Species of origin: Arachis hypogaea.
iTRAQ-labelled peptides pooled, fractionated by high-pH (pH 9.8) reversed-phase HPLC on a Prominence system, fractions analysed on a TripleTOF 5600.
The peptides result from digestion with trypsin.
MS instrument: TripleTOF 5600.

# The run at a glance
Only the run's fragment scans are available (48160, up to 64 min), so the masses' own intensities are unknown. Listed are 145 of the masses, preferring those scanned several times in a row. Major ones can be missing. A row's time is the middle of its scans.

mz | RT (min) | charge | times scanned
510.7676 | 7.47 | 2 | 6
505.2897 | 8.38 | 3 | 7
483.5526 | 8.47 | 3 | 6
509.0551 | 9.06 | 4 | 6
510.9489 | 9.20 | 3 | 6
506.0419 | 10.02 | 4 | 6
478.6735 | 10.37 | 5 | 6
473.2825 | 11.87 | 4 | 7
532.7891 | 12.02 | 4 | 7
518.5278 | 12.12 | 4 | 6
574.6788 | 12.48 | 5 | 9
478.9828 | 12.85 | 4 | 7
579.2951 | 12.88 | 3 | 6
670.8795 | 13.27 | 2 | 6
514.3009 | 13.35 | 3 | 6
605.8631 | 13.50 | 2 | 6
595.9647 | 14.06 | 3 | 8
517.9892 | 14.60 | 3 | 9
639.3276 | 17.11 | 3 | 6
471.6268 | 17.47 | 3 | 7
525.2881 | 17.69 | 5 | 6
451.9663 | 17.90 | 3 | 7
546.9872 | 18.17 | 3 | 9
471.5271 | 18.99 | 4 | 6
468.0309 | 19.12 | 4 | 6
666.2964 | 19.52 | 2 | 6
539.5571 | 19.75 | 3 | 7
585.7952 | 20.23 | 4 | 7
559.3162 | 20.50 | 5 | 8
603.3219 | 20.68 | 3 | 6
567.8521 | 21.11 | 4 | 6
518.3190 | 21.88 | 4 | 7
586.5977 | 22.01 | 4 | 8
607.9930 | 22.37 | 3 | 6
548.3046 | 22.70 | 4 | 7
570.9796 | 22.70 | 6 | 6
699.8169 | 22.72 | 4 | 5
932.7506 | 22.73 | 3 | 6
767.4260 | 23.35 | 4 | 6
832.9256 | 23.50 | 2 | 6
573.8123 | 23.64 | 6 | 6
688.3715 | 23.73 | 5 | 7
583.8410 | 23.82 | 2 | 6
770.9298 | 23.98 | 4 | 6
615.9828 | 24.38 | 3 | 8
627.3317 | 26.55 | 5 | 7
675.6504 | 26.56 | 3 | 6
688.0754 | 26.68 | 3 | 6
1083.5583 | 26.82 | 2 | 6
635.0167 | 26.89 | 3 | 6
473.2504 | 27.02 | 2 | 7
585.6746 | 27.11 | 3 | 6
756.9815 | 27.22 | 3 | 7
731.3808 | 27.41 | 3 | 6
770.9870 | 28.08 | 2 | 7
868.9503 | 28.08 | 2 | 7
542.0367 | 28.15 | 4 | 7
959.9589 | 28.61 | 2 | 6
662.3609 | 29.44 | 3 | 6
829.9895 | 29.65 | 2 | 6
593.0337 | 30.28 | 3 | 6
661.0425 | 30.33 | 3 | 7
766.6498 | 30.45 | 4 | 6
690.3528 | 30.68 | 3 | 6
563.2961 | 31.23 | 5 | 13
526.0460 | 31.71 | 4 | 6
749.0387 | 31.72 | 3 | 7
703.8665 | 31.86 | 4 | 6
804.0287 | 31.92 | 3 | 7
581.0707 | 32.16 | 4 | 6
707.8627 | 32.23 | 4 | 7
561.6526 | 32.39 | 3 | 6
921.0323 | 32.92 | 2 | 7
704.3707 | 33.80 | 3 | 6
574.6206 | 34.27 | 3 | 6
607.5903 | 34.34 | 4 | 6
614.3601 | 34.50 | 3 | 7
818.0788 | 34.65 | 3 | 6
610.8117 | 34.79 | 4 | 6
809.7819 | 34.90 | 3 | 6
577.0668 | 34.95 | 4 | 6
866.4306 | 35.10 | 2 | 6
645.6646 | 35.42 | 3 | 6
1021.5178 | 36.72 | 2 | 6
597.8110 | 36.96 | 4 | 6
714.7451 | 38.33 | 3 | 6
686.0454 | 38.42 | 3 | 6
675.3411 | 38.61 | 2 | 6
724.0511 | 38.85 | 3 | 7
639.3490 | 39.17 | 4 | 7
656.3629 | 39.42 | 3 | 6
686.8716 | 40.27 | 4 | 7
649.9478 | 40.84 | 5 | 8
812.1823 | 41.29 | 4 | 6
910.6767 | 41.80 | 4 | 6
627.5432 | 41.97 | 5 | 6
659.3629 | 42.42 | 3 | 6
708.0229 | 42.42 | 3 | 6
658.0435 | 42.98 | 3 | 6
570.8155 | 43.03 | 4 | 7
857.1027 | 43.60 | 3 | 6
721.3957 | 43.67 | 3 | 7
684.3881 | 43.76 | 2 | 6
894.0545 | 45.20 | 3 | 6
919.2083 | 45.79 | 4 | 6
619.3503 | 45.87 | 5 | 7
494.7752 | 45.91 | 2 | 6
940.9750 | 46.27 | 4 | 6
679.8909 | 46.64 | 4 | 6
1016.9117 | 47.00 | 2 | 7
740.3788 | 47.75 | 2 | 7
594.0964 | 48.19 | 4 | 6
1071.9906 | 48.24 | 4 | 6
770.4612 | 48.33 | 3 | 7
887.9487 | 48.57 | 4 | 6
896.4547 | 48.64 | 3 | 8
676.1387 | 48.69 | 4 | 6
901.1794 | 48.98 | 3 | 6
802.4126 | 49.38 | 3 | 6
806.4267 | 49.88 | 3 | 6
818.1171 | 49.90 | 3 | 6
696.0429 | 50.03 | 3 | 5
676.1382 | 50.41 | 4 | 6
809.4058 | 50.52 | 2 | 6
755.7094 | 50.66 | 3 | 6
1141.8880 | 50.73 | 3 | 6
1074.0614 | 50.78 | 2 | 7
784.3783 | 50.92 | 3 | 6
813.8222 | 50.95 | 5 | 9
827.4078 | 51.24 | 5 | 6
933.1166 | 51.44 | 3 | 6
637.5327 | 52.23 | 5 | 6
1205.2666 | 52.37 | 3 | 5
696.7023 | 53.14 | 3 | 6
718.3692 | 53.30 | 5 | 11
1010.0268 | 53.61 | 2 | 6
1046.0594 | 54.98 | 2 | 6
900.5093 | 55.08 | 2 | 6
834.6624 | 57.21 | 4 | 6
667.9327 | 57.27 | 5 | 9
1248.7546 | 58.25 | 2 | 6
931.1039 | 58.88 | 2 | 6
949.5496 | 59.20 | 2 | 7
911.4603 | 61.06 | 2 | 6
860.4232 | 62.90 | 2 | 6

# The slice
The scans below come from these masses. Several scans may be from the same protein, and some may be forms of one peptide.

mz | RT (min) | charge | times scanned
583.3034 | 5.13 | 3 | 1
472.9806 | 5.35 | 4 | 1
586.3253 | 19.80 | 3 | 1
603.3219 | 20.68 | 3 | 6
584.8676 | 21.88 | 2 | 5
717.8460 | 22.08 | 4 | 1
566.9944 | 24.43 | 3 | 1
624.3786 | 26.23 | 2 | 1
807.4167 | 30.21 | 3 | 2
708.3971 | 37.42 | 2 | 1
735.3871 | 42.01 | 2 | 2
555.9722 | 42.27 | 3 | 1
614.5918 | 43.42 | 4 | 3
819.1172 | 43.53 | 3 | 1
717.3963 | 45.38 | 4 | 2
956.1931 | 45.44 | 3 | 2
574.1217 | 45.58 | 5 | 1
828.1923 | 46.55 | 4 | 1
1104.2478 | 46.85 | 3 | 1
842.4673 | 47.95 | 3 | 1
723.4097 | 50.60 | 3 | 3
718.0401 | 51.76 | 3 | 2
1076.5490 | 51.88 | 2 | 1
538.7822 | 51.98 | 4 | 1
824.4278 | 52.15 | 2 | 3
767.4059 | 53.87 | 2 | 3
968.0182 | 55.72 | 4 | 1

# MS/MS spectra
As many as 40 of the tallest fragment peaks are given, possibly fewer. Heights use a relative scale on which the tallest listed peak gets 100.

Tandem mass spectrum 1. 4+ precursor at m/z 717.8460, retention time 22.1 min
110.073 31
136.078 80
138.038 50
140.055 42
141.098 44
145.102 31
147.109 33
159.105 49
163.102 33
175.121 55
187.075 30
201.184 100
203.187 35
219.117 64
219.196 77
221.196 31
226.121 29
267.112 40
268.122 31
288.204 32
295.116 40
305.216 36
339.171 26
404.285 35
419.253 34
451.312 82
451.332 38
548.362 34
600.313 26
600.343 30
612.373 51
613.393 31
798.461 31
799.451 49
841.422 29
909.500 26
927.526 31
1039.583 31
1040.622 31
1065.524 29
Possible identities:
1. [iTRAQ8plex]-VEVSDSGELNNLM[Oxidation]DSEQYSK[iTRAQ8plex] (60%)
2. anything else (40%)
Fragment matches: 451.312 -> y1; 404.285 -> b1; 136.078 -> imm. Y

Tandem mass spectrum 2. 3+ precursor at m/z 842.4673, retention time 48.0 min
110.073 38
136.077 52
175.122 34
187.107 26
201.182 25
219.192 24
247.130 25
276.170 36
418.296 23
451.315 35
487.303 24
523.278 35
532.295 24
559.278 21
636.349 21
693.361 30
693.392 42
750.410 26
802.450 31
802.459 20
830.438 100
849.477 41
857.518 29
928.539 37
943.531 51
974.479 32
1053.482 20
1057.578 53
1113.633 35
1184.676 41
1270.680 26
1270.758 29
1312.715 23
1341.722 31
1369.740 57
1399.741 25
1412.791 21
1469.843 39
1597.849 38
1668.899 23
Possible identities:
1. [iTRAQ8plex]-SMIGHLLGAAGGVEAVATVQAIR (99%)
Fragment matches: 175.122 -> y1; 487.303 -> y4; 857.518 -> y8; 928.539 -> y9; 1412.791 -> y15; 523.278 -> b2; 693.392 -> b4; 830.438 -> b5; 943.531 -> b6; 1113.633 -> b8; 1184.676 -> b9; 1312.715 -> b11; 1369.740 -> b12; 1597.849 -> b14; 1668.899 -> b15; 802.450 -> a5; 110.073 -> imm. H

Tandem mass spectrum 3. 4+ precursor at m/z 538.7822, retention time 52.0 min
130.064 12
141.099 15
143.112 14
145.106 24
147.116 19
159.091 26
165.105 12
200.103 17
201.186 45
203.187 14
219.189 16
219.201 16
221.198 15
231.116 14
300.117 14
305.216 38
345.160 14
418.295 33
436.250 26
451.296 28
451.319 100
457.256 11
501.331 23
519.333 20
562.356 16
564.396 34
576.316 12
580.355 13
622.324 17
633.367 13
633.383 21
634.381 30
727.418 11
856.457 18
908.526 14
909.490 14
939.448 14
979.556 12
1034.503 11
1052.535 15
Possible identities:
1. [iTRAQ8plex]-MWTESIMLEFEK[iTRAQ8plex] (99%)
Fragment matches: 451.319 -> y1; 580.355 -> y2; 727.418 -> y3; 856.457 -> y4; 436.250 -> b1; 622.324 -> b2; 939.448 -> b5; 1052.535 -> b6; 562.356 -> y2-H2O; 1034.503 -> b6-H2O; 159.091 -> imm. W

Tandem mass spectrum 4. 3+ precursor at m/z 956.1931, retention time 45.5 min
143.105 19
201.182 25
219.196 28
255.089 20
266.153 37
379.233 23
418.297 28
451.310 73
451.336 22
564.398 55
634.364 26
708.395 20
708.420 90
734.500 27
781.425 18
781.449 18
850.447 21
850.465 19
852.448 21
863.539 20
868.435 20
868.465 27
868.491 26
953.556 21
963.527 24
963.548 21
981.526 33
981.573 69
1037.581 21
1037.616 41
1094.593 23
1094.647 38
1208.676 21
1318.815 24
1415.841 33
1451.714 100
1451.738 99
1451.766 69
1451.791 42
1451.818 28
Possible identities:
1. [iTRAQ8plex]-LSEFSIINQDPPALSSEAVIK[iTRAQ8plex] (99%)
Fragment matches: 451.310 -> y1; 564.398 -> y2; 734.500 -> y4; 863.539 -> y5; 1037.616 -> y7; 1318.815 -> y10; 1415.841 -> y11; 708.420 -> y11²⁺; 418.297 -> b1; 634.364 -> b3; 781.449 -> b4; 868.465 -> b5; 981.573 -> b6; 1094.647 -> b7; 1208.676 -> b8; 1451.766 -> b10; 850.465 -> b5-H2O; 963.548 -> b6-H2O; 953.556 -> a6; 379.233 -> PPAL internal

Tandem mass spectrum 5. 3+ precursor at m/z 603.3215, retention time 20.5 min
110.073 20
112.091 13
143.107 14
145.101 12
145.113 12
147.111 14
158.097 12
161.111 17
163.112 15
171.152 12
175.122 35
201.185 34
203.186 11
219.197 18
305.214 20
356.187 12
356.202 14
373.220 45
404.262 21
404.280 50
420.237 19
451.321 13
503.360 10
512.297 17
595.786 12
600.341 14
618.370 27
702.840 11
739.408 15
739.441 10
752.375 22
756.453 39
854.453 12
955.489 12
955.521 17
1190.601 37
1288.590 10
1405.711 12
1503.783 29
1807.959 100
Possible identities:
1. [iTRAQ8plex]-VVDSMTDNLRPTR (90%)
Fragment matches: 175.122 -> y1; 373.220 -> y3; 756.453 -> y6; 1190.601 -> y10; 702.840 -> y12²⁺; 404.280 -> b1; 618.370 -> b3; 356.187 -> y3-NH3; 512.297 -> y4-NH3; 739.408 -> y6-NH3; 854.453 -> y7-NH3; 955.489 -> y8-NH3; 1288.590 -> y11-NH3; 1807.959 -> prec; 305.214 -> tag ion

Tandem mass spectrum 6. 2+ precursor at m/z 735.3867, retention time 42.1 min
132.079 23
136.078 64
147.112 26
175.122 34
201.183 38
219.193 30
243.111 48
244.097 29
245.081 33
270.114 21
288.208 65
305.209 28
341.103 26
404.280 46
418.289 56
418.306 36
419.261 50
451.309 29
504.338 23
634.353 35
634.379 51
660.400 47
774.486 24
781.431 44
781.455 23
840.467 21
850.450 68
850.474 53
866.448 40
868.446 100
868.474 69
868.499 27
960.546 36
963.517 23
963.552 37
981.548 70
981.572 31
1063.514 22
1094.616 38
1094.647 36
Relative to scan 4, the neutral mass is about 1396.80 Da lighter. Recurring here: scan 4's b1, b3, b4, b5 and b7.
Possible identities:
1. [iTRAQ8plex]-LSEFSIINQD (99%)
Fragment matches: 418.289 -> b1; 634.379 -> b3; 781.431 -> b4; 868.474 -> b5; 981.548 -> b6; 1094.647 -> b7; 244.097 -> y2-H2O; 245.081 -> y2-NH3; 850.450 -> b5-H2O; 963.552 -> b6-H2O

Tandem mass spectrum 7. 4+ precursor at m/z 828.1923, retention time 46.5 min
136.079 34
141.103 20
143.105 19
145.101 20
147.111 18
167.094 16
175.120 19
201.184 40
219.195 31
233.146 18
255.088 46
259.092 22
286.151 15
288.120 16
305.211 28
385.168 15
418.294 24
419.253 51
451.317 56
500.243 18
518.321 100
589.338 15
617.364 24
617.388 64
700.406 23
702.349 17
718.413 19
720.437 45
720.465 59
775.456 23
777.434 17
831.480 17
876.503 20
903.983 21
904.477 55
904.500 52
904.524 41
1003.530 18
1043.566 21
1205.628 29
Possible identities:
1. [iTRAQ8plex]-NVVTGEVSDLSVNGLFFAIGHEPATK[iTRAQ8plex] (90%)
Fragment matches: 451.317 -> y1; 1043.566 -> y7; 419.253 -> b1; 518.321 -> b2; 617.388 -> b3; 775.456 -> b5; 904.500 -> b6; 1205.628 -> b9; 831.480 -> y5-H2O; 876.503 -> a6; 288.120 -> TGE internal; 305.211 -> tag ion

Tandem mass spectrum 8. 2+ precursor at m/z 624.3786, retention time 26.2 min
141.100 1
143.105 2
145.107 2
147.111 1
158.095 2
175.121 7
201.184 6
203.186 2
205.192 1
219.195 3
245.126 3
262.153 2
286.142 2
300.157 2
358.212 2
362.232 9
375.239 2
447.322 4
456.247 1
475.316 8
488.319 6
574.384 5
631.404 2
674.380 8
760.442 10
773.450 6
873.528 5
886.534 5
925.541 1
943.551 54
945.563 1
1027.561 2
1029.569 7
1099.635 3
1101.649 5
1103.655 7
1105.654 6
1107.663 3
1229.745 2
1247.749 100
Possible identities:
1. [iTRAQ8plex]-GLVGEIISR (99%)
Fragment matches: 175.121 -> y1; 262.153 -> y2; 375.239 -> y3; 488.319 -> y4; 674.380 -> y6; 773.450 -> y7; 886.534 -> y8; 362.232 -> b1; 475.316 -> b2; 574.384 -> b3; 631.404 -> b4; 760.442 -> b5; 873.528 -> b6; 158.095 -> y1-NH3; 245.126 -> y2-NH3; 358.212 -> y3-NH3; 447.322 -> a2

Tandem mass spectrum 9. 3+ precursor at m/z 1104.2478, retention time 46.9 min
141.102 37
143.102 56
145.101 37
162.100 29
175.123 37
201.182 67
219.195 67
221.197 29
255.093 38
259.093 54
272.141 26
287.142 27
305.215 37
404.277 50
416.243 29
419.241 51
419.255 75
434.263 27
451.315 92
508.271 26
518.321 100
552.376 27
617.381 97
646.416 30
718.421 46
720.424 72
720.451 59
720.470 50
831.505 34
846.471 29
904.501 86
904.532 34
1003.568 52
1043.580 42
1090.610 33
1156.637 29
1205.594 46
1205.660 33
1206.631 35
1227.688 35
Compared with scan 7, this peptide measures about 0.98 Da heavier. The peaks in common include scan 7's b1, b2, b3, b6, y1 and y7.
Possible identities:
1. [iTRAQ8plex]-NVVTGEVSDLSVN[Deamidated]GLFFAIGHEPATK[iTRAQ8plex] (85%)
2. anything else (15%)
Fragment matches: 451.315 -> y1; 720.451 -> y4; 1043.580 -> y7; 1227.688 -> y9; 846.471 -> y13²⁺; 419.255 -> b1; 518.321 -> b2; 617.381 -> b3; 904.501 -> b6; 1003.568 -> b7; 1090.610 -> b8; 416.243 -> y5-H2O²⁺

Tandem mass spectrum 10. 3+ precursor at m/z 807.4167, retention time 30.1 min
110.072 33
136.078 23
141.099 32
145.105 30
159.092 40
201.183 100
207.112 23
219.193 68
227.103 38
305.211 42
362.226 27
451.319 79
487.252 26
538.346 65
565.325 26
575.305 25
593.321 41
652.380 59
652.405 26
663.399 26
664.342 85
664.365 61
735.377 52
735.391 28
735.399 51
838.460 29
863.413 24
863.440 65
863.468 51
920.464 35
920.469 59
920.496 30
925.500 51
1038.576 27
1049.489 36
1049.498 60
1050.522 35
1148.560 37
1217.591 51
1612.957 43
Possible identities:
1. [iTRAQ8plex]-GSGSAAQGEVSFLSWNSK[iTRAQ8plex] (99%)
Fragment matches: 451.319 -> y1; 538.346 -> y2; 652.405 -> y3; 838.460 -> y4; 925.500 -> y5; 1038.576 -> y6; 362.226 -> b1; 593.321 -> b4; 664.365 -> b5; 735.391 -> b6; 863.440 -> b7; 920.469 -> b8; 1049.498 -> b9; 1148.560 -> b10; 575.305 -> b4-H2O; 1217.591 -> b11-H2O; 565.325 -> a4; 159.092 -> imm. W; 305.211 -> tag ion

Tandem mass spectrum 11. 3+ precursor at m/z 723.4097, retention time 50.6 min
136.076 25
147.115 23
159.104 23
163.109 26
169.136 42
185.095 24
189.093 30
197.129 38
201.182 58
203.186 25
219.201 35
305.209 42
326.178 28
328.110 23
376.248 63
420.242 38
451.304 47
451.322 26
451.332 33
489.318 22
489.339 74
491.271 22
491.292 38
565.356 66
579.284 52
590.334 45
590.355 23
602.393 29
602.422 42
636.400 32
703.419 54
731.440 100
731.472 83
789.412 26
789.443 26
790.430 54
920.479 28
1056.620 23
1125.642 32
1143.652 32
Possible identities:
1. [iTRAQ8plex]-ALIEPVESLFEAGGK[iTRAQ8plex] (99%)
Fragment matches: 451.322 -> y1; 565.356 -> y3; 636.400 -> y4; 376.248 -> b1; 489.339 -> b2; 602.422 -> b3; 731.472 -> b4; 1056.620 -> b7; 1143.652 -> b8; 1125.642 -> b8-H2O

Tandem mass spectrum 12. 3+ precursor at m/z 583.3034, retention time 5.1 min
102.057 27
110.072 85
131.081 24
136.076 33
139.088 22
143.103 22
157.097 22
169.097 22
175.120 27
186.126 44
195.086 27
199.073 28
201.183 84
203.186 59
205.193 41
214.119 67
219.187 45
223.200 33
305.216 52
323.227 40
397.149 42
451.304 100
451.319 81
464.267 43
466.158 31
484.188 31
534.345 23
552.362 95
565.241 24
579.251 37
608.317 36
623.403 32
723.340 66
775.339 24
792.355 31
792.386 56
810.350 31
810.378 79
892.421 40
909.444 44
Possible identities:
1. NVIHGSDSVESATK[iTRAQ8plex] (99%)
Fragment matches: 451.319 -> y1; 552.362 -> y2; 623.403 -> y3; 214.119 -> b2; 464.267 -> b4; 608.317 -> b6; 723.340 -> b7; 810.378 -> b8; 909.444 -> b9; 792.355 -> b8-H2O; 892.421 -> b9-NH3; 186.126 -> a2; 195.086 -> HG internal; 397.149 -> HGSD internal; 110.072 -> imm. H; 305.216 -> tag ion

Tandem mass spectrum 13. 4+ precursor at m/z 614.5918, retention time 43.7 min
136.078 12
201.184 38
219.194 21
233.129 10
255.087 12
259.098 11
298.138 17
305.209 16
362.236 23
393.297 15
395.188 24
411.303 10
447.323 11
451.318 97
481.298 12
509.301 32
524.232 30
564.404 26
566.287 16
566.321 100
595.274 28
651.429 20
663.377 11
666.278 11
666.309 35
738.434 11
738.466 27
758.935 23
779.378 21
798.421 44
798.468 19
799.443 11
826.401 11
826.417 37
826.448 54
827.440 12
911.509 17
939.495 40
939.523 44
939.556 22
Possible identities:
1. [iTRAQ8plex]-GFGPYLPPAEEAAISSLK[iTRAQ8plex] (99%)
Fragment matches: 451.318 -> y1; 564.404 -> y2; 651.429 -> y3; 738.466 -> y4; 758.935 -> y12²⁺; 362.236 -> b1; 509.301 -> b2; 566.321 -> b3; 663.377 -> b4; 826.448 -> b5; 939.523 -> b6; 481.298 -> a2; 298.138 -> PAE internal; 524.232 -> PPAEE internal; 595.274 -> PPAEEA internal; 136.078 -> imm. Y

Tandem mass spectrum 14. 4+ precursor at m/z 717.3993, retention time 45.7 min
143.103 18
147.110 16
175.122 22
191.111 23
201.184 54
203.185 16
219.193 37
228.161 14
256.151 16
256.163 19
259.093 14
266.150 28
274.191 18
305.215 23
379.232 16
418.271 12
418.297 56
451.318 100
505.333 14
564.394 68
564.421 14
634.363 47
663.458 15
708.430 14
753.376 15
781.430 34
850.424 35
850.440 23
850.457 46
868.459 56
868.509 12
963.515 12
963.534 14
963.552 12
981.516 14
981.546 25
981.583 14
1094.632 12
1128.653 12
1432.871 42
The same neutral mass as scan 4, at another charge and at about the same time. Shared peaks include that scan's b1, b3, b5, b7, y1, y2 and y11²⁺.
Possible identities:
1. [iTRAQ8plex]-LSEFSIINQDPPALSSEAVIK[iTRAQ8plex] (99%)
Fragment matches: 451.318 -> y1; 564.394 -> y2; 663.458 -> y3; 708.430 -> y11²⁺; 418.297 -> b1; 505.333 -> b2; 634.363 -> b3; 781.430 -> b4; 868.459 -> b5; 981.546 -> b6; 1094.632 -> b7; 274.191 -> y2-NH3²⁺; 850.457 -> b5-H2O; 963.552 -> b6-H2O; 379.232 -> PPAL internal

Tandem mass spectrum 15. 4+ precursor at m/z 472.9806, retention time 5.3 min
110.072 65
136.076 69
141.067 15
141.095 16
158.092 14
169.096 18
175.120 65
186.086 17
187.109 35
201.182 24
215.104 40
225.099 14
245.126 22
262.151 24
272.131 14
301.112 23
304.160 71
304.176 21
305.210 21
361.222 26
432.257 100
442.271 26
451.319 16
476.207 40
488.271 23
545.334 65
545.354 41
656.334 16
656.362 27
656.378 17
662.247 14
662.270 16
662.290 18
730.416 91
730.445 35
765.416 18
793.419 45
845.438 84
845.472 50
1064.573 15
Possible identities:
1. [iTRAQ8plex]-HVDHISAYGEGN[Deamidated]ER (99%)
Fragment matches: 175.120 -> y1; 304.160 -> y2; 476.207 -> y4; 662.270 -> y6; 442.271 -> b1; 656.362 -> b3; 793.419 -> b4; 1064.573 -> b7; 158.092 -> y1-NH3; 488.271 -> b6-H2O²⁺; 110.072 -> imm. H; 136.076 -> imm. Y; 305.210 -> tag ion

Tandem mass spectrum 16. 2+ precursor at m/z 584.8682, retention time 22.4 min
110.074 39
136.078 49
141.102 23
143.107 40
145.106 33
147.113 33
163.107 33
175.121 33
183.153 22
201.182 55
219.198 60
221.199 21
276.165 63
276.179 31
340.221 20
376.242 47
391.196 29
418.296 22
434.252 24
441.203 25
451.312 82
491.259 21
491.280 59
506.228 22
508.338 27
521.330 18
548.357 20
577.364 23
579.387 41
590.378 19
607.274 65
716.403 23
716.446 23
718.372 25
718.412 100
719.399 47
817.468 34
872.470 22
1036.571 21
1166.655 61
Possible identities:
1. [Acetyl]-ALILHAGK[iTRAQ8plex] (98%)
Fragment matches: 451.312 -> y1; 508.338 -> y2; 579.387 -> y3; 716.446 -> y4; 340.221 -> b3; 718.412 -> b7; 110.074 -> imm. H

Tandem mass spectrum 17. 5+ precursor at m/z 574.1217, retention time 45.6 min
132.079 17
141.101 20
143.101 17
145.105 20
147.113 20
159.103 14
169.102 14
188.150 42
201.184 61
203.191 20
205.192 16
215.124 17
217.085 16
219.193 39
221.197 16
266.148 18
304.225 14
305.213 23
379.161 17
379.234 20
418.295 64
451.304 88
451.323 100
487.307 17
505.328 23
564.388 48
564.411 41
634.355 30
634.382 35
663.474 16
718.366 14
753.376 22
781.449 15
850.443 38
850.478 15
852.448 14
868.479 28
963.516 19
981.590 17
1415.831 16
The same neutral mass as scan 14, in a different charge state and at about the same time. Shared peaks include scan 14's b1, b2, b5, y1 and y3.
Possible identities:
1. [iTRAQ8plex]-LSEFSIINQDPPALSSEAVIK[iTRAQ8plex] (90%)
Fragment matches: 451.323 -> y1; 564.411 -> y2; 663.474 -> y3; 1415.831 -> y11; 418.295 -> b1; 505.328 -> b2; 634.382 -> b3; 781.449 -> b4; 868.479 -> b5; 850.478 -> b5-H2O; 379.234 -> PPAL internal; 305.213 -> tag ion

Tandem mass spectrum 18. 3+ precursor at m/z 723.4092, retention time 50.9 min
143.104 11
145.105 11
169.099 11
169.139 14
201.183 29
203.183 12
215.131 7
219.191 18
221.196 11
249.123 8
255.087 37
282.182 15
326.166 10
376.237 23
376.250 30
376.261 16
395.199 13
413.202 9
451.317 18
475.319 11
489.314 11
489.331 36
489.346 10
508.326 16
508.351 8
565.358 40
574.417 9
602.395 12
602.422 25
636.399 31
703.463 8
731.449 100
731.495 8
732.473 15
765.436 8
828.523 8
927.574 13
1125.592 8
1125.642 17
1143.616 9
The same precursor as scan 11 and at about the same time. Recurring here: that scan's b1, b2, b3, y1, y3 and y4.
Possible identities:
1. [iTRAQ8plex]-ALIEPVESLFEAGGK[iTRAQ8plex] (99%)
Fragment matches: 451.317 -> y1; 565.358 -> y3; 636.399 -> y4; 765.436 -> y5; 376.250 -> b1; 489.331 -> b2; 602.422 -> b3; 731.449 -> b4; 828.523 -> b5; 927.574 -> b6; 1125.642 -> b8-H2O; 574.417 -> a3; 703.463 -> a4; 413.202 -> PVES internal

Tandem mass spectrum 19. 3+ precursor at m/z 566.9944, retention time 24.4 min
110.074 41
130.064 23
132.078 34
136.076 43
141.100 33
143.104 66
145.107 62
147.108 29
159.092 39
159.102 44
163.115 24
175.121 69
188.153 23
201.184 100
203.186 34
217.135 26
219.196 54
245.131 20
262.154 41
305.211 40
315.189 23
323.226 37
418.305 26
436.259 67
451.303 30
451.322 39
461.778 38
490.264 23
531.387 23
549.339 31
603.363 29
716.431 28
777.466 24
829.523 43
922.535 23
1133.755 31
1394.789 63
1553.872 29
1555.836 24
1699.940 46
Possible identities:
1. [iTRAQ8plex]-MILDEWK[iTRAQ8plex]R (99%)
Fragment matches: 175.121 -> y1; 922.535 -> y4; 461.778 -> y4²⁺; 436.259 -> b1; 549.339 -> b2; 777.466 -> b4; 159.092 -> imm. W

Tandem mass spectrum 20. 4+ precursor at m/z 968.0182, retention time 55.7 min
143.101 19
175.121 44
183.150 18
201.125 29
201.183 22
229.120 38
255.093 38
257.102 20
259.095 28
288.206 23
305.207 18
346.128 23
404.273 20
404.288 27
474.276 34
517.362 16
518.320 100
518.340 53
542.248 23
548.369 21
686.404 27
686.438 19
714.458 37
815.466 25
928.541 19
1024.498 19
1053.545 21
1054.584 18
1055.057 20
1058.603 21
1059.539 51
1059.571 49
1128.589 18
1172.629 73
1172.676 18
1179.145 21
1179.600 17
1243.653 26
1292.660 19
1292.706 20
Possible identities:
1. [iTRAQ8plex]-VNPVTEDLIVETFPIRPVASTNDEIEVLGELR (90%)
Fragment matches: 175.121 -> y1; 288.206 -> y2; 474.276 -> y4; 686.438 -> y6; 815.466 -> y7; 928.541 -> y8; 1054.584 -> y19²⁺; 1292.706 -> y23²⁺; 404.288 -> b1; 518.320 -> b2; 714.458 -> b4; 1059.571 -> b7; 1172.629 -> b8; 229.120 -> y4-NH3²⁺; 201.125 -> VT internal; 346.128 -> TED internal; 542.248 -> PVTED internal

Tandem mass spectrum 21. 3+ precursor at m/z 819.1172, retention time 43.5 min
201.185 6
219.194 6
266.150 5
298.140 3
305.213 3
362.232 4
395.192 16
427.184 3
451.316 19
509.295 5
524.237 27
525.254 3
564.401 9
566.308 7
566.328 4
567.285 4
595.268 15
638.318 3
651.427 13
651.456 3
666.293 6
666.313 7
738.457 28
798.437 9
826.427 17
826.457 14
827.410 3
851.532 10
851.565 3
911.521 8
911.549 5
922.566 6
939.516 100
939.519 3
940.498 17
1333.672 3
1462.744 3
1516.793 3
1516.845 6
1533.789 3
The same neutral mass as scan 13, at another charge and at about the same time. Shared peaks include that scan's b1, b2, b3, b6, y1, y2, y3 and y4.
Possible identities:
1. [iTRAQ8plex]-GFGPYLPPAEEAAISSLK[iTRAQ8plex] (99%)
Fragment matches: 451.316 -> y1; 564.401 -> y2; 651.427 -> y3; 738.457 -> y4; 851.565 -> y5; 922.566 -> y6; 1516.845 -> y12; 362.232 -> b1; 509.295 -> b2; 566.328 -> b3; 826.427 -> b5; 939.519 -> b6; 1462.744 -> b11; 1533.789 -> b12; 798.437 -> a5; 911.521 -> a6; 266.150 -> PPA internal; 298.140 -> PAE internal; 395.192 -> PPAE internal; 595.268 -> PPAEEA internal; 305.213 -> tag ion

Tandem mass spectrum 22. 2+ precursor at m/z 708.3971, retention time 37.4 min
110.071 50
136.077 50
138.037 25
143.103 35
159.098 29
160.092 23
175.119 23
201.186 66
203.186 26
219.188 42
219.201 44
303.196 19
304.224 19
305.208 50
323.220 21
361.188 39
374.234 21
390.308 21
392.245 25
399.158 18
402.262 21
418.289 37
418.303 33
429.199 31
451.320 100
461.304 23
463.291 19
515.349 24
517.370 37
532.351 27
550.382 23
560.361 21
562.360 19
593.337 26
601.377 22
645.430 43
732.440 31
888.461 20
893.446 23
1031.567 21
Possible identities: no reliable match

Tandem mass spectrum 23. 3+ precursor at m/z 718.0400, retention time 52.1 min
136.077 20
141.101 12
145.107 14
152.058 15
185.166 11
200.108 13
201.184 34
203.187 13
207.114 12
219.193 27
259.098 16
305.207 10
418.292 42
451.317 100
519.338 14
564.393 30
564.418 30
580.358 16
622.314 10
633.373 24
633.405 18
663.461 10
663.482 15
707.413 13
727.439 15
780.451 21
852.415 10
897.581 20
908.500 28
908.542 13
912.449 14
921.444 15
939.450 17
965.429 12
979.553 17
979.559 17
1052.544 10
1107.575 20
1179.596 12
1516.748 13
Same neutral mass as scan 3, in a different charge state and at about the same time. The peaks in common include that scan's b5, b6, y1 and y2.
Possible identities:
1. [iTRAQ8plex]-MWTESIMLEFEK[iTRAQ8plex] (99%)
Fragment matches: 451.317 -> y1; 580.358 -> y2; 727.439 -> y3; 852.415 -> b4; 939.450 -> b5; 1052.544 -> b6; 921.444 -> b5-H2O

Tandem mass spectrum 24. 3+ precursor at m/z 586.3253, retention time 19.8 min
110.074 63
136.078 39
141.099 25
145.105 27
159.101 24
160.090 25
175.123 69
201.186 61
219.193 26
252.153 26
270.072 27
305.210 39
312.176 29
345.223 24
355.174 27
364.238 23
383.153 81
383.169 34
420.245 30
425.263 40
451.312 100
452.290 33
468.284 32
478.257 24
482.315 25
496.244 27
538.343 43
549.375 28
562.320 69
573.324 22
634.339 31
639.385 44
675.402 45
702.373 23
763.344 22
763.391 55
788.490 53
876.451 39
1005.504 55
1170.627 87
Possible identities:
1. [iTRAQ8plex]-VDDELEITSK[iTRAQ8plex] (99%)
Fragment matches: 451.312 -> y1; 538.343 -> y2; 639.385 -> y3; 562.320 -> y7²⁺; 634.339 -> b3; 876.451 -> b5; 1005.504 -> b6; 305.210 -> tag ion

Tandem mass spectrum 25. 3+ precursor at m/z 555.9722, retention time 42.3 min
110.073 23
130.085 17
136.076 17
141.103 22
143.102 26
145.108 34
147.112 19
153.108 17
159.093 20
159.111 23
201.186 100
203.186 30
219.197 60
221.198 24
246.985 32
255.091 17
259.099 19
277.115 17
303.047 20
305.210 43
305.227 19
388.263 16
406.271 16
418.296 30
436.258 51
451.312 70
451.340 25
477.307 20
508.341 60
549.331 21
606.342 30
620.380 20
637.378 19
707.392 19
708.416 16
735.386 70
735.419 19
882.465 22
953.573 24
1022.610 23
Possible identities:
1. [iTRAQ8plex]-MLGEFFEGK[iTRAQ8plex] (90%)
Fragment matches: 451.312 -> y1; 508.341 -> y2; 637.378 -> y3; 436.258 -> b1; 549.331 -> b2; 735.386 -> b4; 882.465 -> b5; 305.210 -> tag ion

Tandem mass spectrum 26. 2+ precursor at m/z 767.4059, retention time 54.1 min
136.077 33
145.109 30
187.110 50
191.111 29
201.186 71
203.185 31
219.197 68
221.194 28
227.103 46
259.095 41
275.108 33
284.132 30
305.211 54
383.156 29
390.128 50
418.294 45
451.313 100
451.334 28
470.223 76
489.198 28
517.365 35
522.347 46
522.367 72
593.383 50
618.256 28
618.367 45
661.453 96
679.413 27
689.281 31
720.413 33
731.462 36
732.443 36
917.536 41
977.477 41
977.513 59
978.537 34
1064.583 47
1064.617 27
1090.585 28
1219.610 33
Possible identities:
1. [iTRAQ8plex]-EIALWFPEGPA (98%)
Fragment matches: 187.110 -> y2; 470.223 -> y5; 618.367 -> b3; 731.462 -> b4; 917.536 -> b5; 1064.617 -> b6; 305.211 -> tag ion

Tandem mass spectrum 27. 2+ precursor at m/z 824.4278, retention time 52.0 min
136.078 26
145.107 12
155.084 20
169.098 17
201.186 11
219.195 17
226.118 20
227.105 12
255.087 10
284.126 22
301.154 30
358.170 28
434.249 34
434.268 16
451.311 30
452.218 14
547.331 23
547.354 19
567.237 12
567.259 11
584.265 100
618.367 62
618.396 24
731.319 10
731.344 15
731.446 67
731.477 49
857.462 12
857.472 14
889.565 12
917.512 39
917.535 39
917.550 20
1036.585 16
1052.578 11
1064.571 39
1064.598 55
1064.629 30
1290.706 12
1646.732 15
Relative to scan 26, the neutral mass is about 114.04 Da heavier. Shared peaks include scan 26's b3, b4, b5 and b6. Moved by the same mass: that scan's y2 to 301.154 (y3 here), y5 to 584.265 (y6 here).
Possible identities:
1. [iTRAQ8plex]-EIALWFPEGPAN (99%)
Fragment matches: 301.154 -> y3; 358.170 -> y4; 584.265 -> y6; 731.344 -> y7; 434.249 -> b1; 547.331 -> b2; 618.367 -> b3; 731.446 -> b4; 917.535 -> b5; 1064.598 -> b6; 1290.706 -> b8; 284.126 -> y3-NH3; 567.237 -> y6-NH3; 169.098 -> PA internal; 226.118 -> GPA internal

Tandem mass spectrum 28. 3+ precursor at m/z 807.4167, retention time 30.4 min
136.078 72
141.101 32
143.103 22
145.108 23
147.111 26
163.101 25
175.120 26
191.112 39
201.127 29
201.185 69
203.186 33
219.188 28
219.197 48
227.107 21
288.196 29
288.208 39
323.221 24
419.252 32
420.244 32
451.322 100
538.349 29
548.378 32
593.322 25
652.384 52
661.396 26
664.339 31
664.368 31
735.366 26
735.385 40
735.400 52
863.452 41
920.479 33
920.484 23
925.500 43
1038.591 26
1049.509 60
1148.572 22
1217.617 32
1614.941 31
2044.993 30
The same precursor as scan 10 and at about the same time. Recurring here: scan 10's b7, b8, b9, b10, y1, y2, y5 and y6.
Possible identities:
1. [iTRAQ8plex]-GSGSAAQGEVSFLSWNSK[iTRAQ8plex] (99%)
Fragment matches: 451.322 -> y1; 538.349 -> y2; 652.384 -> y3; 925.500 -> y5; 1038.591 -> y6; 593.322 -> b4; 664.368 -> b5; 735.400 -> b6; 863.452 -> b7; 920.479 -> b8; 1049.509 -> b9; 1148.572 -> b10; 1217.617 -> b11-H2O

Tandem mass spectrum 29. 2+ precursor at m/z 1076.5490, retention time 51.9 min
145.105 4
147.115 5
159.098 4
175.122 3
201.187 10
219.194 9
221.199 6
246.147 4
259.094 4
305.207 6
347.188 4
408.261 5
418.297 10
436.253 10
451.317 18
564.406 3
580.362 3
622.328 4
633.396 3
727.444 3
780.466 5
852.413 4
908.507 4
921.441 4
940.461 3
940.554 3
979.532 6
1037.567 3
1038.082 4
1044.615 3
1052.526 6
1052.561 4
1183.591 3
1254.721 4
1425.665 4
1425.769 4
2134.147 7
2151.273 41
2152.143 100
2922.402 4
The same neutral mass as scan 23, at another charge and at about the same time. Recurring here: scan 23's b4, b6, y1 and y2.
Possible identities:
1. [iTRAQ8plex]-MWTESIMLEFEK[iTRAQ8plex] (99%)
Fragment matches: 451.317 -> y1; 580.362 -> y2; 436.253 -> b1; 622.328 -> b2; 852.413 -> b4; 1052.526 -> b6; 1183.591 -> b7; 921.441 -> b5-H2O; 408.261 -> a1

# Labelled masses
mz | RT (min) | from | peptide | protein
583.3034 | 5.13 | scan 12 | NVIHGSDSVESATK[iTRAQ8plex] | Nucleoside diphosphate kinase (Q45W80)
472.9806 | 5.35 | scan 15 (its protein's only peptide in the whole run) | [iTRAQ8plex]-HVDHISAYGEGN[Deamidated]ER | Glutamine synthetase (A0A445DJX1) (rests on one peptide)
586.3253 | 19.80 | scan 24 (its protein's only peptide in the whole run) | [iTRAQ8plex]-VDDELEITSK[iTRAQ8plex] | Acyl-coenzyme A thioesterase 13 (A0A444YAQ7) (rests on one peptide)
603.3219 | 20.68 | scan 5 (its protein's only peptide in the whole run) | [iTRAQ8plex]-VVDSMTDNLRPTR | Pyruvate kinase (A0A445CQU6) (rests on one peptide)
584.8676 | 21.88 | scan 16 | [Acetyl]-ALILHAGK[iTRAQ8plex] | Elongation factor 1-gamma (A0A444XX41)
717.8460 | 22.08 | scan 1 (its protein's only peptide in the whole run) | [iTRAQ8plex]-VEVSDSGELNNLM[Oxidation]DSEQYSK[iTRAQ8plex] (uncertain) | Glycine cleavage system H protein (A0A445DHE6), if the peptide is right (rests on one peptide)
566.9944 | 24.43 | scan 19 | [iTRAQ8plex]-MILDEWK[iTRAQ8plex]R | Elongation factor 1-gamma (A0A444XX41)
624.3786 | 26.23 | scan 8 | [iTRAQ8plex]-GLVGEIISR | Nucleoside diphosphate kinase (Q45W80)
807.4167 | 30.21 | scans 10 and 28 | [iTRAQ8plex]-GSGSAAQGEVSFLSWNSK[iTRAQ8plex] | Sec16 Sec23-binding domain-containing protein (A0A445E1Z9)
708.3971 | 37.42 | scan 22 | not assigned | -
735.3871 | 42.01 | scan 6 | [iTRAQ8plex]-LSEFSIINQD | Ureidoglycolate hydrolase (A0A444XQR9)
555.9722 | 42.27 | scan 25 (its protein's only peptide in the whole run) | [iTRAQ8plex]-MLGEFFEGK[iTRAQ8plex] | Exocyst subunit Exo70 family protein (A0A444XRB4) (rests on one peptide)
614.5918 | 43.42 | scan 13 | [iTRAQ8plex]-GFGPYLPPAEEAAISSLK[iTRAQ8plex] | a variant or close relative of Elongation factor 1-gamma (A0A444XX41)
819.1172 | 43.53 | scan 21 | [iTRAQ8plex]-GFGPYLPPAEEAAISSLK[iTRAQ8plex] | a variant or close relative of Elongation factor 1-gamma (A0A444XX41)
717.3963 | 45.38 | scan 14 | [iTRAQ8plex]-LSEFSIINQDPPALSSEAVIK[iTRAQ8plex] | Ureidoglycolate hydrolase (A0A444XQR9)
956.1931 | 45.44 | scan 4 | [iTRAQ8plex]-LSEFSIINQDPPALSSEAVIK[iTRAQ8plex] | Ureidoglycolate hydrolase (A0A444XQR9)
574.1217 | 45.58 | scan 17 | [iTRAQ8plex]-LSEFSIINQDPPALSSEAVIK[iTRAQ8plex] | Ureidoglycolate hydrolase (A0A444XQR9)
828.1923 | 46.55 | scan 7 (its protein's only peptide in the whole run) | [iTRAQ8plex]-NVVTGEVSDLSVNGLFFAIGHEPATK[iTRAQ8plex] | Thioredoxin reductase (A0A444WV29) (rests on one peptide)
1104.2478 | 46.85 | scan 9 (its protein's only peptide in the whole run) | [iTRAQ8plex]-NVVTGEVSDLSVN[Deamidated]GLFFAIGHEPATK[iTRAQ8plex] | Thioredoxin reductase (A0A444WV29) (rests on one peptide)
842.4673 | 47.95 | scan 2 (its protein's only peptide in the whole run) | [iTRAQ8plex]-SMIGHLLGAAGGVEAVATVQAIR | beta-ketoacyl-[acyl-carrier-protein] synthase I (A0A445EPL9) (rests on one peptide)
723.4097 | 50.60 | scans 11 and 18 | [iTRAQ8plex]-ALIEPVESLFEAGGK[iTRAQ8plex] | Protein ROOT HAIR DEFECTIVE 3 homolog (A0A444ZDK8)
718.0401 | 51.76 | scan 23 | [iTRAQ8plex]-MWTESIMLEFEK[iTRAQ8plex] | Protein ROOT HAIR DEFECTIVE 3 homolog (A0A444ZDK8)
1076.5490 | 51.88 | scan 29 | [iTRAQ8plex]-MWTESIMLEFEK[iTRAQ8plex] | Protein ROOT HAIR DEFECTIVE 3 homolog (A0A444ZDK8)
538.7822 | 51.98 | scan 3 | [iTRAQ8plex]-MWTESIMLEFEK[iTRAQ8plex] | Protein ROOT HAIR DEFECTIVE 3 homolog (A0A444ZDK8)
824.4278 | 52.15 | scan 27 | [iTRAQ8plex]-EIALWFPEGPAN | Nucleoside diphosphate kinase (Q45W80)
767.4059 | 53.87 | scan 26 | [iTRAQ8plex]-EIALWFPEGPA | Nucleoside diphosphate kinase (Q45W80)
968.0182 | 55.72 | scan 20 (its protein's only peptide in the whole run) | [iTRAQ8plex]-VNPVTEDLIVETFPIRPVASTNDEIEVLGELR | AT3G52170-like helix-turn-helix domain-containing protein (A0A445BGI3) (rests on one peptide)

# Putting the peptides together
- Scans 3, 11, 18, 23 and 29: 2 peptides of Protein ROOT HAIR DEFECTIVE 3 homolog (Ahy_B04g069788, A0A444ZDK8). These scans cover residues 467-478 and 529-543 of its 894 residues.
- Scans 4, 6, 14 and 17: 2 peptides of Ureidoglycolate hydrolase (Ahy_B09g097930, A0A444XQR9). These scans cover residues 408-428 of its 502 residues.
- Scans 8, 12, 26 and 27: 4 peptides of Nucleoside diphosphate kinase (Ahy_A09g045992, Q45W80). These scans cover residues 17-25 and 113-138 of its 149 residues.
- Scans 13, 16, 19 and 21: 3 peptides of Elongation factor 1-gamma (Ahy_B08g089274, A0A444XX41) or of its close relatives.